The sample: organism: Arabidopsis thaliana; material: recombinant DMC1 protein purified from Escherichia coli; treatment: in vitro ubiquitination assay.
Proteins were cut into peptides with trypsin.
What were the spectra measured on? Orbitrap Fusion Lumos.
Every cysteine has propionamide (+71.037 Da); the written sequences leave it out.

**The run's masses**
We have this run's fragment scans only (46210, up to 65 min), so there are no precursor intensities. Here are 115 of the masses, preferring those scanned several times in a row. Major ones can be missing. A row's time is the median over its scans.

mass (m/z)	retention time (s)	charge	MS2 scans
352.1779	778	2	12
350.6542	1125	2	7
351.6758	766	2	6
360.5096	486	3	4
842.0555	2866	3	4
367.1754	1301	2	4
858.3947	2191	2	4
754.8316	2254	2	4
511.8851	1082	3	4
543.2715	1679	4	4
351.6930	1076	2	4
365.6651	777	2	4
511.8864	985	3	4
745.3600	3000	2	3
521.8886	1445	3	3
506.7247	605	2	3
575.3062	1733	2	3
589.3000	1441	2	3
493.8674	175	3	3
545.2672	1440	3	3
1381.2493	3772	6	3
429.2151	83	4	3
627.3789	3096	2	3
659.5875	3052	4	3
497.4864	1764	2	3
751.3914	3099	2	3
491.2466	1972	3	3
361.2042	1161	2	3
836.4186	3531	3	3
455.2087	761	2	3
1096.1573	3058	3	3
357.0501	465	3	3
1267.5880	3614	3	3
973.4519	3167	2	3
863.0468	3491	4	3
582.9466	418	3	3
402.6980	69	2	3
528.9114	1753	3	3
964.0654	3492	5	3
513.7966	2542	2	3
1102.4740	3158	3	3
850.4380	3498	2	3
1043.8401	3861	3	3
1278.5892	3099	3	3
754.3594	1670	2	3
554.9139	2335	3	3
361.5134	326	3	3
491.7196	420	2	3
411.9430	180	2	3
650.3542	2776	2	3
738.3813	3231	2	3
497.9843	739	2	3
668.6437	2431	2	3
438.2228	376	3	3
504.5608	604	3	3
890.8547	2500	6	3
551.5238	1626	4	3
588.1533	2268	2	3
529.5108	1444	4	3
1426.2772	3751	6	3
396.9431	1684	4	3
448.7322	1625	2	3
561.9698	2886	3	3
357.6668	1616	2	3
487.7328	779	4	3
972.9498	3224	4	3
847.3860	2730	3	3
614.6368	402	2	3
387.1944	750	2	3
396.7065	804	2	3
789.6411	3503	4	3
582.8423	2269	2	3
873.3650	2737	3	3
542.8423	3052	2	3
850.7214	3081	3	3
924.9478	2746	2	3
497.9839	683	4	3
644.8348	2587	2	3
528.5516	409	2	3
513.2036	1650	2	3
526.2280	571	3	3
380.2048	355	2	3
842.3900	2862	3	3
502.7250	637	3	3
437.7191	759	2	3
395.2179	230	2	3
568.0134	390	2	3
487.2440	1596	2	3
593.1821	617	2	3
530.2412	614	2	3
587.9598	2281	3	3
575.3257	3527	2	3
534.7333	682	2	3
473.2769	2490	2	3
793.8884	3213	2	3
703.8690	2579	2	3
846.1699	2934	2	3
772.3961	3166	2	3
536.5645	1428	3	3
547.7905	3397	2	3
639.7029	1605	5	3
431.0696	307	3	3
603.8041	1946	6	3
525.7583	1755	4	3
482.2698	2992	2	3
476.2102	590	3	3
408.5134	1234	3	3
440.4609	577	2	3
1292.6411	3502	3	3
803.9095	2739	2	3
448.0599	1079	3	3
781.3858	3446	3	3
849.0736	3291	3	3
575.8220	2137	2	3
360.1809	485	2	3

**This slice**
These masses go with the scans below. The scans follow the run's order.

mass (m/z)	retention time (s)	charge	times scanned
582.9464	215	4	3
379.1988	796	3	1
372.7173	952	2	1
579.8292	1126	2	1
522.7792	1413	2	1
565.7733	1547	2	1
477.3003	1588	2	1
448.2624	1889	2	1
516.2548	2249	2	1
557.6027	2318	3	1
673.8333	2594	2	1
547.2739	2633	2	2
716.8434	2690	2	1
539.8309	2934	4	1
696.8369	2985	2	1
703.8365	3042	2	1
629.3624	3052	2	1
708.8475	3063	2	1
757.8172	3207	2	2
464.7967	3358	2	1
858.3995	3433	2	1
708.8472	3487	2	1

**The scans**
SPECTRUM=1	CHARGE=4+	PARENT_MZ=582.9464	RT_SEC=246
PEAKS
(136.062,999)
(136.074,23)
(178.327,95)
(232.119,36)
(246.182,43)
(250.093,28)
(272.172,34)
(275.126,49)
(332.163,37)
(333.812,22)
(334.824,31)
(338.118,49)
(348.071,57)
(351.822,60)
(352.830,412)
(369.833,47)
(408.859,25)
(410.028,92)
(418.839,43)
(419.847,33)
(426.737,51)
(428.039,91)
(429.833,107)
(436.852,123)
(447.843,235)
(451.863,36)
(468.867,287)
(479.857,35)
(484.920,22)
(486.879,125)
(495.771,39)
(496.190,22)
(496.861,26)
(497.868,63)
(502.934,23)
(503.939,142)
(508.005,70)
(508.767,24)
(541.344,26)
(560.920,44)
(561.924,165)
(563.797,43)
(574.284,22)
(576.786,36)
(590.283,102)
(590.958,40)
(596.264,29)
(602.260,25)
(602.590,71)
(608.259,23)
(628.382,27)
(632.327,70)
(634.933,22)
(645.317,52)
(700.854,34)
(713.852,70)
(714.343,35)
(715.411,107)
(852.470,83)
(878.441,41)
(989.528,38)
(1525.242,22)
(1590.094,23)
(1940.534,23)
Shortlist: unassigned

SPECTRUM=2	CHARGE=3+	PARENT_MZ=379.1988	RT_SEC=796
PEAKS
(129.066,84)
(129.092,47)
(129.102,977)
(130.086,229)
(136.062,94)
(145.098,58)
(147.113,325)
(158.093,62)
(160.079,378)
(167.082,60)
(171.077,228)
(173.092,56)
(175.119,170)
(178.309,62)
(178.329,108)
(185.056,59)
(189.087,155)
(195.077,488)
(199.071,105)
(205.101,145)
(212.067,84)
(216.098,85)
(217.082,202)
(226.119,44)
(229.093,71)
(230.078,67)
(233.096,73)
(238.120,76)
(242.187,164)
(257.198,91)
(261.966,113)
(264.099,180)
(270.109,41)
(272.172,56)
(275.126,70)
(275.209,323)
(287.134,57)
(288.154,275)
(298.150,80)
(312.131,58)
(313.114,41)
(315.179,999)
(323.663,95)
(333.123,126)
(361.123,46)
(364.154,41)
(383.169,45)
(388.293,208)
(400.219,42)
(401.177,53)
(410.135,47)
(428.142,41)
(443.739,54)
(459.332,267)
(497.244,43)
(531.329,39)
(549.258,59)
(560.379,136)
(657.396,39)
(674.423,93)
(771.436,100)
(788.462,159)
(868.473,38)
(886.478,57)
Shortlist:
#1 MTDNNTALKK (0.99)
Peak annotations:
- 147.11: y1
- 275.21: y2
- 388.29: y3
- 459.33: y4
- 560.38: y5
- 674.42: y6
- 788.46: y7
- 233.10: b2
- 129.10: y1-18
- 130.09: y1-17
- 257.20: y2-18
- 657.40: y6-17
- 771.44: y7-17
- 443.74: y8-17^2
- 205.10: a2
- 287.13: NTA internal
- 400.22: NTAL internal
- 401.18: NNTA internal

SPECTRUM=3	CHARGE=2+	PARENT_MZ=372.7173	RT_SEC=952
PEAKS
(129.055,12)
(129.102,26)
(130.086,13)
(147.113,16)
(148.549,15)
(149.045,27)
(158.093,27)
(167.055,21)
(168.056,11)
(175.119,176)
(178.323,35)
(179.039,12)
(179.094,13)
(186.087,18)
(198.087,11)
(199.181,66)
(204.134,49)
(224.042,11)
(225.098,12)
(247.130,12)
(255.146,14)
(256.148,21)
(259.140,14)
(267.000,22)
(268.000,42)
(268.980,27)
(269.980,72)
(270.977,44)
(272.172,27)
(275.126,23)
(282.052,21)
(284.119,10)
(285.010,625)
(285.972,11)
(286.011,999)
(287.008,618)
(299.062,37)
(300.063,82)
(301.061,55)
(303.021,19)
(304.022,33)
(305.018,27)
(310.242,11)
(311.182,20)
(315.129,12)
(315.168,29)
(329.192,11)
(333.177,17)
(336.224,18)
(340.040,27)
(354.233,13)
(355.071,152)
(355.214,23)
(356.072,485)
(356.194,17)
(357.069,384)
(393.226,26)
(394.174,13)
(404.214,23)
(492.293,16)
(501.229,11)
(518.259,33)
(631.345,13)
Shortlist:
#1 LINAEGK (0.90)
Peak annotations:
- 147.11: y1
- 204.13: y2
- 333.18: y3
- 404.21: y4
- 518.26: y5
- 631.35: y6
- 129.10: y1-18
- 130.09: y1-17
- 315.17: y3-18
- 501.23: y5-17
- 199.18: a2

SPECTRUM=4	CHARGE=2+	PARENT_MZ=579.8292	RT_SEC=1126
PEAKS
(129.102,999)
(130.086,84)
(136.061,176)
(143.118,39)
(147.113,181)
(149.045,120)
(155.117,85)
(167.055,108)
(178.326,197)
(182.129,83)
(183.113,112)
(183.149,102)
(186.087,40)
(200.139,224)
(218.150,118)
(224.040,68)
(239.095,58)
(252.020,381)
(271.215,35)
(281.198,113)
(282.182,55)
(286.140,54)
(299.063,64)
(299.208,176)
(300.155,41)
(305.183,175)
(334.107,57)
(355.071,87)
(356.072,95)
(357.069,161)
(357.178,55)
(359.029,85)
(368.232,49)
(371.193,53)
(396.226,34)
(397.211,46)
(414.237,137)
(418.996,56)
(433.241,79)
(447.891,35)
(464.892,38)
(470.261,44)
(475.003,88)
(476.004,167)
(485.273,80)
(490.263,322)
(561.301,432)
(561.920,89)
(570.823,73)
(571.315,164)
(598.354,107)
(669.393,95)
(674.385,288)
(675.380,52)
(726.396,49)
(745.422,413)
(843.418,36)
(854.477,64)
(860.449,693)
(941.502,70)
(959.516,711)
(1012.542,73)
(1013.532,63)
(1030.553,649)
Shortlist:
#1 KAVDALAGQSAK (0.99)
Peak annotations:
- 147.11: y1
- 218.15: y2
- 305.18: y3
- 433.24: y4
- 490.26: y5
- 561.30: y6
- 674.39: y7
- 745.42: y8
- 860.45: y9
- 959.52: y10
- 1030.55: y11
- 200.14: b2
- 299.21: b3
- 414.24: b4
- 485.27: b5
- 598.35: b6
- 669.39: b7
- 854.48: b9
- 941.50: b10
- 1012.54: b11
- 129.10: y1-18
- 130.09: y1-17
- 843.42: y9-17
- 1013.53: y11-17
- 182.13: b2-18
- 183.11: b2-17
- 281.20: b3-18
- 282.18: b3-17
- 396.23: b4-18
- 397.21: b4-17
- 271.22: a3
- 570.82: prec-18^2
- 571.32: prec-17^2
- 186.09: GQ internal
- 286.14: AVD internal
- 300.16: DAL internal
- 357.18: AVDA internal
- 371.19: DALA internal

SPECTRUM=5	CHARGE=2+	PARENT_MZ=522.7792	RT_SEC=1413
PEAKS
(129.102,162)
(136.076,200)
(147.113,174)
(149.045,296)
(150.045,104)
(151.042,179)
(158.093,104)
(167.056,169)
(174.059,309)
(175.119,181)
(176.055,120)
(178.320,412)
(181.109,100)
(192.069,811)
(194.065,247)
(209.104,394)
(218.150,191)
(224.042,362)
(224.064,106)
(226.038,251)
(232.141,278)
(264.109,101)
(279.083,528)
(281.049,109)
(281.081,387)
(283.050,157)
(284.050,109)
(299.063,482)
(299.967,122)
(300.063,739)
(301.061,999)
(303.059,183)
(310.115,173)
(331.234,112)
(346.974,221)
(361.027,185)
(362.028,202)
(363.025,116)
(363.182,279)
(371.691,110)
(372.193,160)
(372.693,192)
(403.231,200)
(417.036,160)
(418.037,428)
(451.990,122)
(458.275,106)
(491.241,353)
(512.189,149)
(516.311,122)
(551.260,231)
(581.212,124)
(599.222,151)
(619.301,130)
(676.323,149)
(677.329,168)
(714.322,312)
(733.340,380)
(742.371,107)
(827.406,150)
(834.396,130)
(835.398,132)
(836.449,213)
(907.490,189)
Shortlist:
#1 HAVENYLAK (0.99)
Peak annotations:
- 147.11: y1
- 218.15: y2
- 331.23: y3
- 836.45: y7
- 907.49: y8
- 209.10: b2
- 551.26: b5
- 714.32: b6
- 827.41: b7
- 129.10: y1-18
- 181.11: a2
- 136.08: Y immonium

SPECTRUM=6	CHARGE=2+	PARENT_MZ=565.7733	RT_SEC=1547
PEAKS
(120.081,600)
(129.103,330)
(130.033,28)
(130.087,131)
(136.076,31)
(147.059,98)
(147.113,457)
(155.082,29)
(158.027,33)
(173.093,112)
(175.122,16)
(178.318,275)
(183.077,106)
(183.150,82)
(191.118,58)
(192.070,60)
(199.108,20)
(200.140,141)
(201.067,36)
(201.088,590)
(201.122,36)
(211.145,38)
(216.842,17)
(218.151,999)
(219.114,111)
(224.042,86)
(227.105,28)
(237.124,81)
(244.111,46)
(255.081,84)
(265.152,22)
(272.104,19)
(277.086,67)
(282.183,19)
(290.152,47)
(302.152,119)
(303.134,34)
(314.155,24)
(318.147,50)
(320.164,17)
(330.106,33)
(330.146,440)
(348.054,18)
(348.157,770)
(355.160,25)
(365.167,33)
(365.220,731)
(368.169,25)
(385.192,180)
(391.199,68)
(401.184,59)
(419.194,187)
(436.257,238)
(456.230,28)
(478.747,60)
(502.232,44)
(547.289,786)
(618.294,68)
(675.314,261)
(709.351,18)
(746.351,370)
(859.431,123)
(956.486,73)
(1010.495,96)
Shortlist:
#1 CPIAGPECAK (0.99)
Peak annotations:
- 147.11: y1
- 218.15: y2
- 618.29: y5
- 675.31: y6
- 746.35: y7
- 859.43: y8
- 956.49: y9
- 478.75: y9^2
- 272.10: b2
- 385.19: b3
- 456.23: b4
- 129.10: y1-18
- 130.09: y1-17
- 200.14: y2-18
- 201.12: y2-17
- 365.17: y7-17^2
- 147.06: a1
- 244.11: a2
- 282.18: PIA internal
- 355.16: AGPE internal
- 436.26: PIAGP internal

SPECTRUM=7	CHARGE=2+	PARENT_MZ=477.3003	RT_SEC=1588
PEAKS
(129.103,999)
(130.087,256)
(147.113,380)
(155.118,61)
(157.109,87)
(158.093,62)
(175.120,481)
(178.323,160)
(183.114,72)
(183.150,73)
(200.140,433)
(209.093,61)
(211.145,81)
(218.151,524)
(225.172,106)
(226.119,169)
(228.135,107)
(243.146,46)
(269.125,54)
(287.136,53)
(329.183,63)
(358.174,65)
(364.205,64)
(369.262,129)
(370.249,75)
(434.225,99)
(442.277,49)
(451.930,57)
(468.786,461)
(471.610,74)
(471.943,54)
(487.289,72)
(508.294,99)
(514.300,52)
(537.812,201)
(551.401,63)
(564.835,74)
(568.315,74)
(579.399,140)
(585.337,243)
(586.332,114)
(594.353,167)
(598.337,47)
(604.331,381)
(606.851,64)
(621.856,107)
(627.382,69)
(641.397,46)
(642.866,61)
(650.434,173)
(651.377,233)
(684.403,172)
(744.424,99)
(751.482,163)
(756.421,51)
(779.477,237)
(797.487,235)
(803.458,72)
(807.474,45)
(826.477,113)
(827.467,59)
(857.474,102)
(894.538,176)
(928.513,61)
Shortlist:
#1 RIVPIAER (0.99)
Peak annotations:
- 175.12: y1
- 585.34: y5
- 684.40: y6
- 797.49: y7
- 369.26: b3
- 579.40: b5
- 650.43: b6
- 779.48: b7
- 157.11: y1-18
- 158.09: y1-17
- 287.14: y2-17
- 358.17: y3-17
- 568.32: y5-17
- 551.40: a5
- 751.48: a7
- 468.79: prec-17^2

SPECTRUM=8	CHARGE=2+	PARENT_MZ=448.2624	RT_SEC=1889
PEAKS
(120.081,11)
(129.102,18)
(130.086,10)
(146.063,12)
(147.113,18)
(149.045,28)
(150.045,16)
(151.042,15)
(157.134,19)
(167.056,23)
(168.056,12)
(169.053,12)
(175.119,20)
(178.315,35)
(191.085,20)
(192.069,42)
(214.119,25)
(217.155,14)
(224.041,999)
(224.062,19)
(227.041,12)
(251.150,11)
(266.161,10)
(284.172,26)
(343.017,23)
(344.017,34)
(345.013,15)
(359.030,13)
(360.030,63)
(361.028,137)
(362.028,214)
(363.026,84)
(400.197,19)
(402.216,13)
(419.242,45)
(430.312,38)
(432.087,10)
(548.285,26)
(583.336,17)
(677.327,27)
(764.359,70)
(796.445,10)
Shortlist:
#1 VNVWLHK (0.90)
Peak annotations:
- 147.11: y1
- 284.17: y2
- 583.34: y4
- 796.45: y6
- 214.12: b2
- 129.10: y1-18
- 130.09: y1-17
- 266.16: y2-18

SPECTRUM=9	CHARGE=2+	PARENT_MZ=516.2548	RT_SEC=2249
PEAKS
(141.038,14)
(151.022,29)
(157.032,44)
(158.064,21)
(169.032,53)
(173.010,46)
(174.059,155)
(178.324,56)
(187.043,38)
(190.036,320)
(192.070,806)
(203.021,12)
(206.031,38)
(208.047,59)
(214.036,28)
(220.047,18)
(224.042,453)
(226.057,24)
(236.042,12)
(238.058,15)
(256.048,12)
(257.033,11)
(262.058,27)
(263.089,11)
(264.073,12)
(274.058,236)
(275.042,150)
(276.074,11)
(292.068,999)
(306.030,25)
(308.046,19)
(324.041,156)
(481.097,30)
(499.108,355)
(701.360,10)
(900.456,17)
Shortlist:
#1 MGAAYYSLR (0.45)
Peak annotations:
- 701.36: y5
- 900.46: y8

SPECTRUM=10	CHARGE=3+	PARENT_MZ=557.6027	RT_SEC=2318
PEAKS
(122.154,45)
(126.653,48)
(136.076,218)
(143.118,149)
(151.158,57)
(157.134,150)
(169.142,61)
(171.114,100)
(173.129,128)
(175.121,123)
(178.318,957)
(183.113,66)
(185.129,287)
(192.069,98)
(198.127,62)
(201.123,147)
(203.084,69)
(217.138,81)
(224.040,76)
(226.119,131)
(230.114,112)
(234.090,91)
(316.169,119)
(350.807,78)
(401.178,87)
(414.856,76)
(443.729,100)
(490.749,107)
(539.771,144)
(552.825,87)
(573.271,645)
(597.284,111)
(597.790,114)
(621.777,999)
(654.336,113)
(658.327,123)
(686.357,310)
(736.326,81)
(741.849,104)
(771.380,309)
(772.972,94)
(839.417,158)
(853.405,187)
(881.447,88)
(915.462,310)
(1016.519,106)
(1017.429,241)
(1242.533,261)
Shortlist:
#1 IAMLPQGSHCNSWR (0.90)
Peak annotations:
- 175.12: y1
- 736.33: y5
- 1017.43: y8
- 1242.53: y10
- 621.78: y10^2
- 185.13: b2
- 316.17: b3
- 157.13: a2

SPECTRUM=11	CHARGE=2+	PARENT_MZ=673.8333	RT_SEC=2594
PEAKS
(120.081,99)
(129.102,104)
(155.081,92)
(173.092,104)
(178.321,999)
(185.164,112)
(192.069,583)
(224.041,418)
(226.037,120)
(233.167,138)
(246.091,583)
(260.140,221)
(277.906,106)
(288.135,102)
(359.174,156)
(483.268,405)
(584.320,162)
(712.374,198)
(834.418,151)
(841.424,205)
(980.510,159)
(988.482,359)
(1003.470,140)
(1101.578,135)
Shortlist:
#1 MNIFEQTPPNR (0.99)
Peak annotations:
- 483.27: y4
- 584.32: y5
- 712.37: y6
- 841.42: y7
- 988.48: y8
- 1101.58: y9
- 246.09: b2
- 359.17: b3
- 120.08: F immonium

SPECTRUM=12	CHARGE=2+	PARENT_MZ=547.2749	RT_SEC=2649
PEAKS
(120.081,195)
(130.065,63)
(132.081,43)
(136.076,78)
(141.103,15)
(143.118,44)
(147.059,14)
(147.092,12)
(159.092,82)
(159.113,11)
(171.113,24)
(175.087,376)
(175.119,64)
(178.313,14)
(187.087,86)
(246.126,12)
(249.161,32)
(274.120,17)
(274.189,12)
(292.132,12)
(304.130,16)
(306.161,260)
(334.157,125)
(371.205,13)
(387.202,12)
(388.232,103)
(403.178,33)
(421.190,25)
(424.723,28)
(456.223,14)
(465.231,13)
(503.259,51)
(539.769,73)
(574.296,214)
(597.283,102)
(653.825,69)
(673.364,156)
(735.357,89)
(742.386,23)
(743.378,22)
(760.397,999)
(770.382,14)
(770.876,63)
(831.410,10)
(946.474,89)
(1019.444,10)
Shortlist:
#1 FWSVADNVR (0.99)
Peak annotations:
- 175.12: y1
- 274.19: y2
- 388.23: y3
- 503.26: y4
- 574.30: y5
- 673.36: y6
- 760.40: y7
- 946.47: y8
- 334.16: b2
- 421.19: b3
- 371.21: y3-17
- 742.39: y7-18
- 743.38: y7-17
- 465.23: y8-17^2
- 403.18: b3-18
- 306.16: a2
- 143.12: VA-28 internal
- 171.11: VA internal
- 246.13: WS-28 internal
- 274.12: WS internal
- 120.08: F immonium
- 159.09: W immonium

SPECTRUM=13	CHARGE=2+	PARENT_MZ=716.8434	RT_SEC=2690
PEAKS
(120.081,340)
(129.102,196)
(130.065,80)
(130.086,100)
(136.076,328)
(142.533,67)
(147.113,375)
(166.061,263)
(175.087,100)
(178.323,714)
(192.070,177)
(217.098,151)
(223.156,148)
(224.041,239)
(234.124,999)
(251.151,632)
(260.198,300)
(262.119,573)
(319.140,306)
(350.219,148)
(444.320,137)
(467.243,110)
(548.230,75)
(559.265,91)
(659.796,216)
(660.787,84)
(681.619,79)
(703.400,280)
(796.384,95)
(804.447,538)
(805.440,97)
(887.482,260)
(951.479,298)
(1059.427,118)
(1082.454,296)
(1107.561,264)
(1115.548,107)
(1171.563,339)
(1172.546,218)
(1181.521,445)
Shortlist:
#1 NFGYM(+15.99)TGSDALIK (0.99)
Peak annotations:
- 147.11: y1
- 260.20: y2
- 444.32: y4
- 703.40: y7
- 804.45: y8
- 951.48: y9
- 1171.56: y11
- 262.12: b2
- 319.14: b3
- 129.10: y1-18
- 130.09: y1-17
- 887.48: y9-64
- 467.24: y9-18^2
- 1107.56: y11-64
- 234.12: a2
- 120.08: F immonium
- 136.08: Y immonium

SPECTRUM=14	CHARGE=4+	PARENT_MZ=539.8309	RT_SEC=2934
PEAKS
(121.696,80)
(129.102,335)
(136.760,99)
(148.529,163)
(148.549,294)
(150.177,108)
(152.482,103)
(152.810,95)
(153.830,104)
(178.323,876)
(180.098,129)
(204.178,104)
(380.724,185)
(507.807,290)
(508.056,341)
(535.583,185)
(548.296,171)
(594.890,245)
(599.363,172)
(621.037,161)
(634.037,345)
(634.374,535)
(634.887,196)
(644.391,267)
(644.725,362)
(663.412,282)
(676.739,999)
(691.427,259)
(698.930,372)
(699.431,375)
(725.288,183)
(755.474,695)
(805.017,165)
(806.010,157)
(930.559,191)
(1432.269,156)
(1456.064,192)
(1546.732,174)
Shortlist:
#1 KPAGGHVLAHAATIRLLFRK (0.90)
Peak annotations:
- 594.89: y10^2
- 663.41: y11^2
- 698.93: y12^2
- 755.47: y13^2
- 805.02: y14^2
- 930.56: y17^2
- 644.39: y18^3
- 676.74: y19^3
- 507.81: y19^4
- 548.30: b6
- 380.72: b8^2
- 129.10: y1-18
- 508.06: y19^4 isotope
- 644.73: y18^3 isotope
- 699.43: y12^2 isotope

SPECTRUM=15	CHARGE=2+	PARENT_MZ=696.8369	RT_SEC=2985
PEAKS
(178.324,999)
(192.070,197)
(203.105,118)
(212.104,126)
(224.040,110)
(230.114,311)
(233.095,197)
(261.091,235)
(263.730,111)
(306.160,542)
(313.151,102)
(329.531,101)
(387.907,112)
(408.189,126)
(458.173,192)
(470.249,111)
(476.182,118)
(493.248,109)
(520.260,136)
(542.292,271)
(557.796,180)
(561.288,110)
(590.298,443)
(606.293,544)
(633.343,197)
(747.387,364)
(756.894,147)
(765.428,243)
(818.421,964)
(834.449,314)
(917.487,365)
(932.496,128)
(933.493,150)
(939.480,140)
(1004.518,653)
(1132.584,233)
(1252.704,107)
Shortlist:
#1 MEQSVANLVDMR (0.99)
Peak annotations:
- 306.16: y2
- 520.26: y4
- 633.34: y5
- 747.39: y6
- 818.42: y7
- 917.49: y8
- 1004.52: y9
- 1132.58: y10
- 261.09: b2
- 476.18: b4
- 557.80: y10-18^2
- 458.17: b4-18
- 233.10: a2

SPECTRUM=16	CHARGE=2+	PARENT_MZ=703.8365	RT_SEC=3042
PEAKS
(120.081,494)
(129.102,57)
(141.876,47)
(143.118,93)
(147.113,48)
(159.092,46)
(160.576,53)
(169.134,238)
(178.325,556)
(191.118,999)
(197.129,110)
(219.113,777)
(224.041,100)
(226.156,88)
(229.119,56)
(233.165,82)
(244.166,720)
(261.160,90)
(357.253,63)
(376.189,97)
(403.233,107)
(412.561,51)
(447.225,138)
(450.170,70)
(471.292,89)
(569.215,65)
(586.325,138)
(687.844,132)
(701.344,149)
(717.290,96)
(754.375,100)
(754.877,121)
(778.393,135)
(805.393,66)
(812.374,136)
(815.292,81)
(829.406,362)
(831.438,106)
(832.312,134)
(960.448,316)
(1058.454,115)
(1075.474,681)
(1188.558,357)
Shortlist:
#1 AFLDMQDDNLPK (0.99)
Peak annotations:
- 147.11: y1
- 244.17: y2
- 357.25: y3
- 471.29: y4
- 586.33: y5
- 701.34: y6
- 829.41: y7
- 960.45: y8
- 1075.47: y9
- 1188.56: y10
- 219.11: b2
- 447.23: b4
- 129.10: y1-18
- 226.16: y2-18
- 812.37: y7-17
- 1058.45: y9-17
- 191.12: a2
- 229.12: LD internal
- 233.17: FL-28 internal
- 261.16: FL internal
- 376.19: FLD internal
- 120.08: F immonium

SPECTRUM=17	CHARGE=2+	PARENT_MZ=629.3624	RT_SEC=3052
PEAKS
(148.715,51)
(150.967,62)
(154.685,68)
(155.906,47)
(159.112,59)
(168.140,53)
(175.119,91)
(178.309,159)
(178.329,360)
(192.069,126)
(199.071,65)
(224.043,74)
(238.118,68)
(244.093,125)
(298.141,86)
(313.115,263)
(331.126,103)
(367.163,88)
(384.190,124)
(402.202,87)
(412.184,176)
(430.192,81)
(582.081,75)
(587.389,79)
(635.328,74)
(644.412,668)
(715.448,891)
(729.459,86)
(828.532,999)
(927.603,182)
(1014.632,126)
Shortlist:
#1 GGESVLAGSIIVR (0.99)
Peak annotations:
- 175.12: y1
- 587.39: y5
- 644.41: y6
- 715.45: y7
- 828.53: y8
- 927.60: y9
- 1014.63: y10
- 244.09: b3
- 331.13: b4
- 430.19: b5
- 313.12: b4-18
- 412.18: b5-18
- 402.20: a5

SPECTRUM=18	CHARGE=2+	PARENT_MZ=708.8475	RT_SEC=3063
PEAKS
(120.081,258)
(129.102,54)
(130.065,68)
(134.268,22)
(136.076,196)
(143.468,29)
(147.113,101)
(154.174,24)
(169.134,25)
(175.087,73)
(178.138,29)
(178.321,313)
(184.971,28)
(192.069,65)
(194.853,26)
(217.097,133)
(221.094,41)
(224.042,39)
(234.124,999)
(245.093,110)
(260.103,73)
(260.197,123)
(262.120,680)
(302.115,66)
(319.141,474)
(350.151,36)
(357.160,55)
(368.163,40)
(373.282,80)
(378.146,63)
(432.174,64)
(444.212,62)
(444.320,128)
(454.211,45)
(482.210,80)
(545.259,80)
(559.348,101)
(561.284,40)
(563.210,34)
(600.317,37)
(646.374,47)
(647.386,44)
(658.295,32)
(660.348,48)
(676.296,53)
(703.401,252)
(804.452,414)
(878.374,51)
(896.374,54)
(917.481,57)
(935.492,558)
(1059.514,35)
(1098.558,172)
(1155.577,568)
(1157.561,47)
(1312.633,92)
Against scan 13, the neutral mass is about 15.99 Da lighter. Shared peaks include scan 13's b2, b3, y1, y2, y4, y7 and y8. Moved by the same mass: scan 13's y9 to 935.49, y11 to 1155.58.
Shortlist:
#1 NFGYMTGSDALIK (0.99)
Peak annotations:
- 147.11: y1
- 260.20: y2
- 373.28: y3
- 444.32: y4
- 559.35: y5
- 646.37: y6
- 703.40: y7
- 804.45: y8
- 935.49: y9
- 1098.56: y10
- 1155.58: y11
- 262.12: b2
- 319.14: b3
- 482.21: b4
- 129.10: y1-18
- 917.48: y9-18
- 245.09: b2-17
- 302.12: b3-17
- 234.12: a2
- 454.21: a4
- 221.09: GY internal
- 368.16: FGY internal
- 120.08: F immonium
- 136.08: Y immonium

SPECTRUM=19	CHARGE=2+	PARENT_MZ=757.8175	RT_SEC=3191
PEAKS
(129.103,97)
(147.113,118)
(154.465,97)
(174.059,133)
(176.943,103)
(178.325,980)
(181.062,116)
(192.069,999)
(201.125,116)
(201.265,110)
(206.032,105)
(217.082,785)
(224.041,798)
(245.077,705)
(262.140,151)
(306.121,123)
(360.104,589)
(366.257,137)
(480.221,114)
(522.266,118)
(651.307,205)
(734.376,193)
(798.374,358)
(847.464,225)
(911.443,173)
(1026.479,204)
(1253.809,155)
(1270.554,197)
Shortlist:
#1 DEDEDLFEM(+15.99)IDK (0.99)
Peak annotations:
- 147.11: y1
- 262.14: y2
- 522.27: y4
- 651.31: y5
- 798.37: y6
- 1026.48: y8
- 1270.55: y10
- 245.08: b2
- 360.10: b3
- 129.10: y1-18
- 734.38: y6-64
- 217.08: a2

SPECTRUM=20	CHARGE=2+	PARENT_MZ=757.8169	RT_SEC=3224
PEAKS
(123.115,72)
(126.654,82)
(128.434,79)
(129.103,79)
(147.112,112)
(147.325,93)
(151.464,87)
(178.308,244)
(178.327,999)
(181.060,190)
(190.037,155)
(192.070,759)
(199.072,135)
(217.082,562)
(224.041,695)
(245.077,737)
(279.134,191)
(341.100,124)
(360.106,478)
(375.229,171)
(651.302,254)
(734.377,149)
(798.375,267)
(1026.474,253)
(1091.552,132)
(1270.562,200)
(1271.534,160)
The same precursor as scan 19. Shared peaks include scan 19's b2, b3, y1, y5, y6, y8 and y10.
Shortlist:
#1 DEDEDLFEM(+15.99)IDK (0.99)
Peak annotations:
- 147.11: y1
- 375.23: y3
- 651.30: y5
- 798.38: y6
- 1026.47: y8
- 1270.56: y10
- 245.08: b2
- 360.11: b3
- 129.10: y1-18
- 734.38: y6-64
- 217.08: a2

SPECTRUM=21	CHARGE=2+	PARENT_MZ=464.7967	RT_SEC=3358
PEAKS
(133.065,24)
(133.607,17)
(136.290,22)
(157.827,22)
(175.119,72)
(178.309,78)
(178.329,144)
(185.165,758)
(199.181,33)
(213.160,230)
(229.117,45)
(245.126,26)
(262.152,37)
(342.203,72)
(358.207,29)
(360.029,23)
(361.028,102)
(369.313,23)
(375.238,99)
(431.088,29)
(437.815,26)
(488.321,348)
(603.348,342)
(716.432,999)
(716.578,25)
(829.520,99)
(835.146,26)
Shortlist:
#1 VILDILSR (0.99)
Peak annotations:
- 175.12: y1
- 262.15: y2
- 375.24: y3
- 488.32: y4
- 603.35: y5
- 716.43: y6
- 829.52: y7
- 213.16: b2
- 245.13: y2-17
- 358.21: y3-17
- 185.17: a2
- 229.12: LD internal
- 342.20: ILD internal

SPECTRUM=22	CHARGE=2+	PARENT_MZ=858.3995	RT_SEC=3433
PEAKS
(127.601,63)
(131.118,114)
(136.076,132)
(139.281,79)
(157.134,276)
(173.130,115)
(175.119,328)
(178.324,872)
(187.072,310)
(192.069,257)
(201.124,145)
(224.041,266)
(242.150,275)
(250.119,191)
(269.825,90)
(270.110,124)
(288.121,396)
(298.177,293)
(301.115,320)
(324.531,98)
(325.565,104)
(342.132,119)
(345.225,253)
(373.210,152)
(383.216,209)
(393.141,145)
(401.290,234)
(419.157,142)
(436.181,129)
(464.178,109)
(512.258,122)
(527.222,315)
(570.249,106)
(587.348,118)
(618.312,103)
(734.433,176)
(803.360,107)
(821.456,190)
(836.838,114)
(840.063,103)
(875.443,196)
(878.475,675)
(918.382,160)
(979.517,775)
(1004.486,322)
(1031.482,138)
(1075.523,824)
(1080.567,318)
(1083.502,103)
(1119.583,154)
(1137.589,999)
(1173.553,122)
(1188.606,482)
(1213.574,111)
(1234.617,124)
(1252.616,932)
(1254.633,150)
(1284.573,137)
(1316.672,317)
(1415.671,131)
Shortlist:
#1 GENYDGTTGSFADLLR (0.99)
Peak annotations:
- 175.12: y1
- 401.29: y3
- 587.35: y5
- 821.46: y7
- 878.48: y8
- 979.52: y9
- 1080.57: y10
- 1137.59: y11
- 1252.62: y12
- 1415.67: y13
- 187.07: b2
- 301.12: b3
- 464.18: b4
- 1119.58: y11-18
- 1234.62: y12-18
- 436.18: a4
- 393.14: NYD internal
- 136.08: Y immonium

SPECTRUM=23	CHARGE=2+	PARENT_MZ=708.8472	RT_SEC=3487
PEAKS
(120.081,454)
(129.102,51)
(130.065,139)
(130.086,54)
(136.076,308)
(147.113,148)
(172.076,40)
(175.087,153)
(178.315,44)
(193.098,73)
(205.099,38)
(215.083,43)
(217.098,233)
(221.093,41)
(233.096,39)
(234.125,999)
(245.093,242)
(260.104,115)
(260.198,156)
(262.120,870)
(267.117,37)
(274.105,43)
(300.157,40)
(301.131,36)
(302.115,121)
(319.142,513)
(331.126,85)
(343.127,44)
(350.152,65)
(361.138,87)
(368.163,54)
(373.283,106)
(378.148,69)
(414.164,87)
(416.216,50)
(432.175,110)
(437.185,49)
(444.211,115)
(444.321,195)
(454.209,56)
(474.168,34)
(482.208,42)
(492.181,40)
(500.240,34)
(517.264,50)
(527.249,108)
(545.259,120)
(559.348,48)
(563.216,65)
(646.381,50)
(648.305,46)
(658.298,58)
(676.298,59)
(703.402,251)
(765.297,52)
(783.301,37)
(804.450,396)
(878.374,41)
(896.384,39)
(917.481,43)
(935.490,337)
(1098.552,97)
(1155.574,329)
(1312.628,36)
Same precursor as scan 18, but 7 min later. Recurring here: scan 18's y4, y5, y6, y7, y8, y9, y10 and y11.
Shortlist:
#1 NFGYMTGSDALIK (0.99)
Peak annotations:
- 147.11: y1
- 260.20: y2
- 373.28: y3
- 444.32: y4
- 559.35: y5
- 646.38: y6
- 703.40: y7
- 804.45: y8
- 935.49: y9
- 1098.55: y10
- 1155.57: y11
- 262.12: b2
- 319.14: b3
- 482.21: b4
- 129.10: y1-18
- 130.09: y1-17
- 917.48: y9-18
- 245.09: b2-17
- 301.13: b3-18
- 302.12: b3-17
- 234.13: a2
- 454.21: a4
- 193.10: GY-28 internal
- 205.10: FG internal
- 221.09: GY internal
- 233.10: MT internal
- 274.11: SDA internal
- 300.16: DAL internal
- 331.13: GSDA internal
- 361.14: TGSD internal
- 368.16: FGY internal
- 120.08: F immonium
- 136.08: Y immonium

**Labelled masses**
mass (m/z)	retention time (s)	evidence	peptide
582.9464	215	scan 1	unlabelled
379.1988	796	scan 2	MTDNNTALKK
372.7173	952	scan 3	LINAEGK
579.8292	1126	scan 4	KAVDALAGQSAK
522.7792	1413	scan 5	HAVENYLAK
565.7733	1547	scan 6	CPIAGPECAK
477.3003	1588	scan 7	RIVPIAER
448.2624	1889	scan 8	VNVWLHK
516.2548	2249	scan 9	MGAAYYSLR (only a guess)
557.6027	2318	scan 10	IAMLPQGSHCNSWR
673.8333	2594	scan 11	MNIFEQTPPNR
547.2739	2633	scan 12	FWSVADNVR
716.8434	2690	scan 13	NFGYM(+15.99)TGSDALIK
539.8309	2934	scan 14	KPAGGHVLAHAATIRLLFRK
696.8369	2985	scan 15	MEQSVANLVDMR
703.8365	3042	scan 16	AFLDMQDDNLPK
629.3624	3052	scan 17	GGESVLAGSIIVR
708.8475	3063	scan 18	NFGYMTGSDALIK
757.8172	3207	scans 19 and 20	DEDEDLFEM(+15.99)IDK
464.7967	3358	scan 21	VILDILSR
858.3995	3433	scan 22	GENYDGTTGSFADLLR
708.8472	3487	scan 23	NFGYMTGSDALIK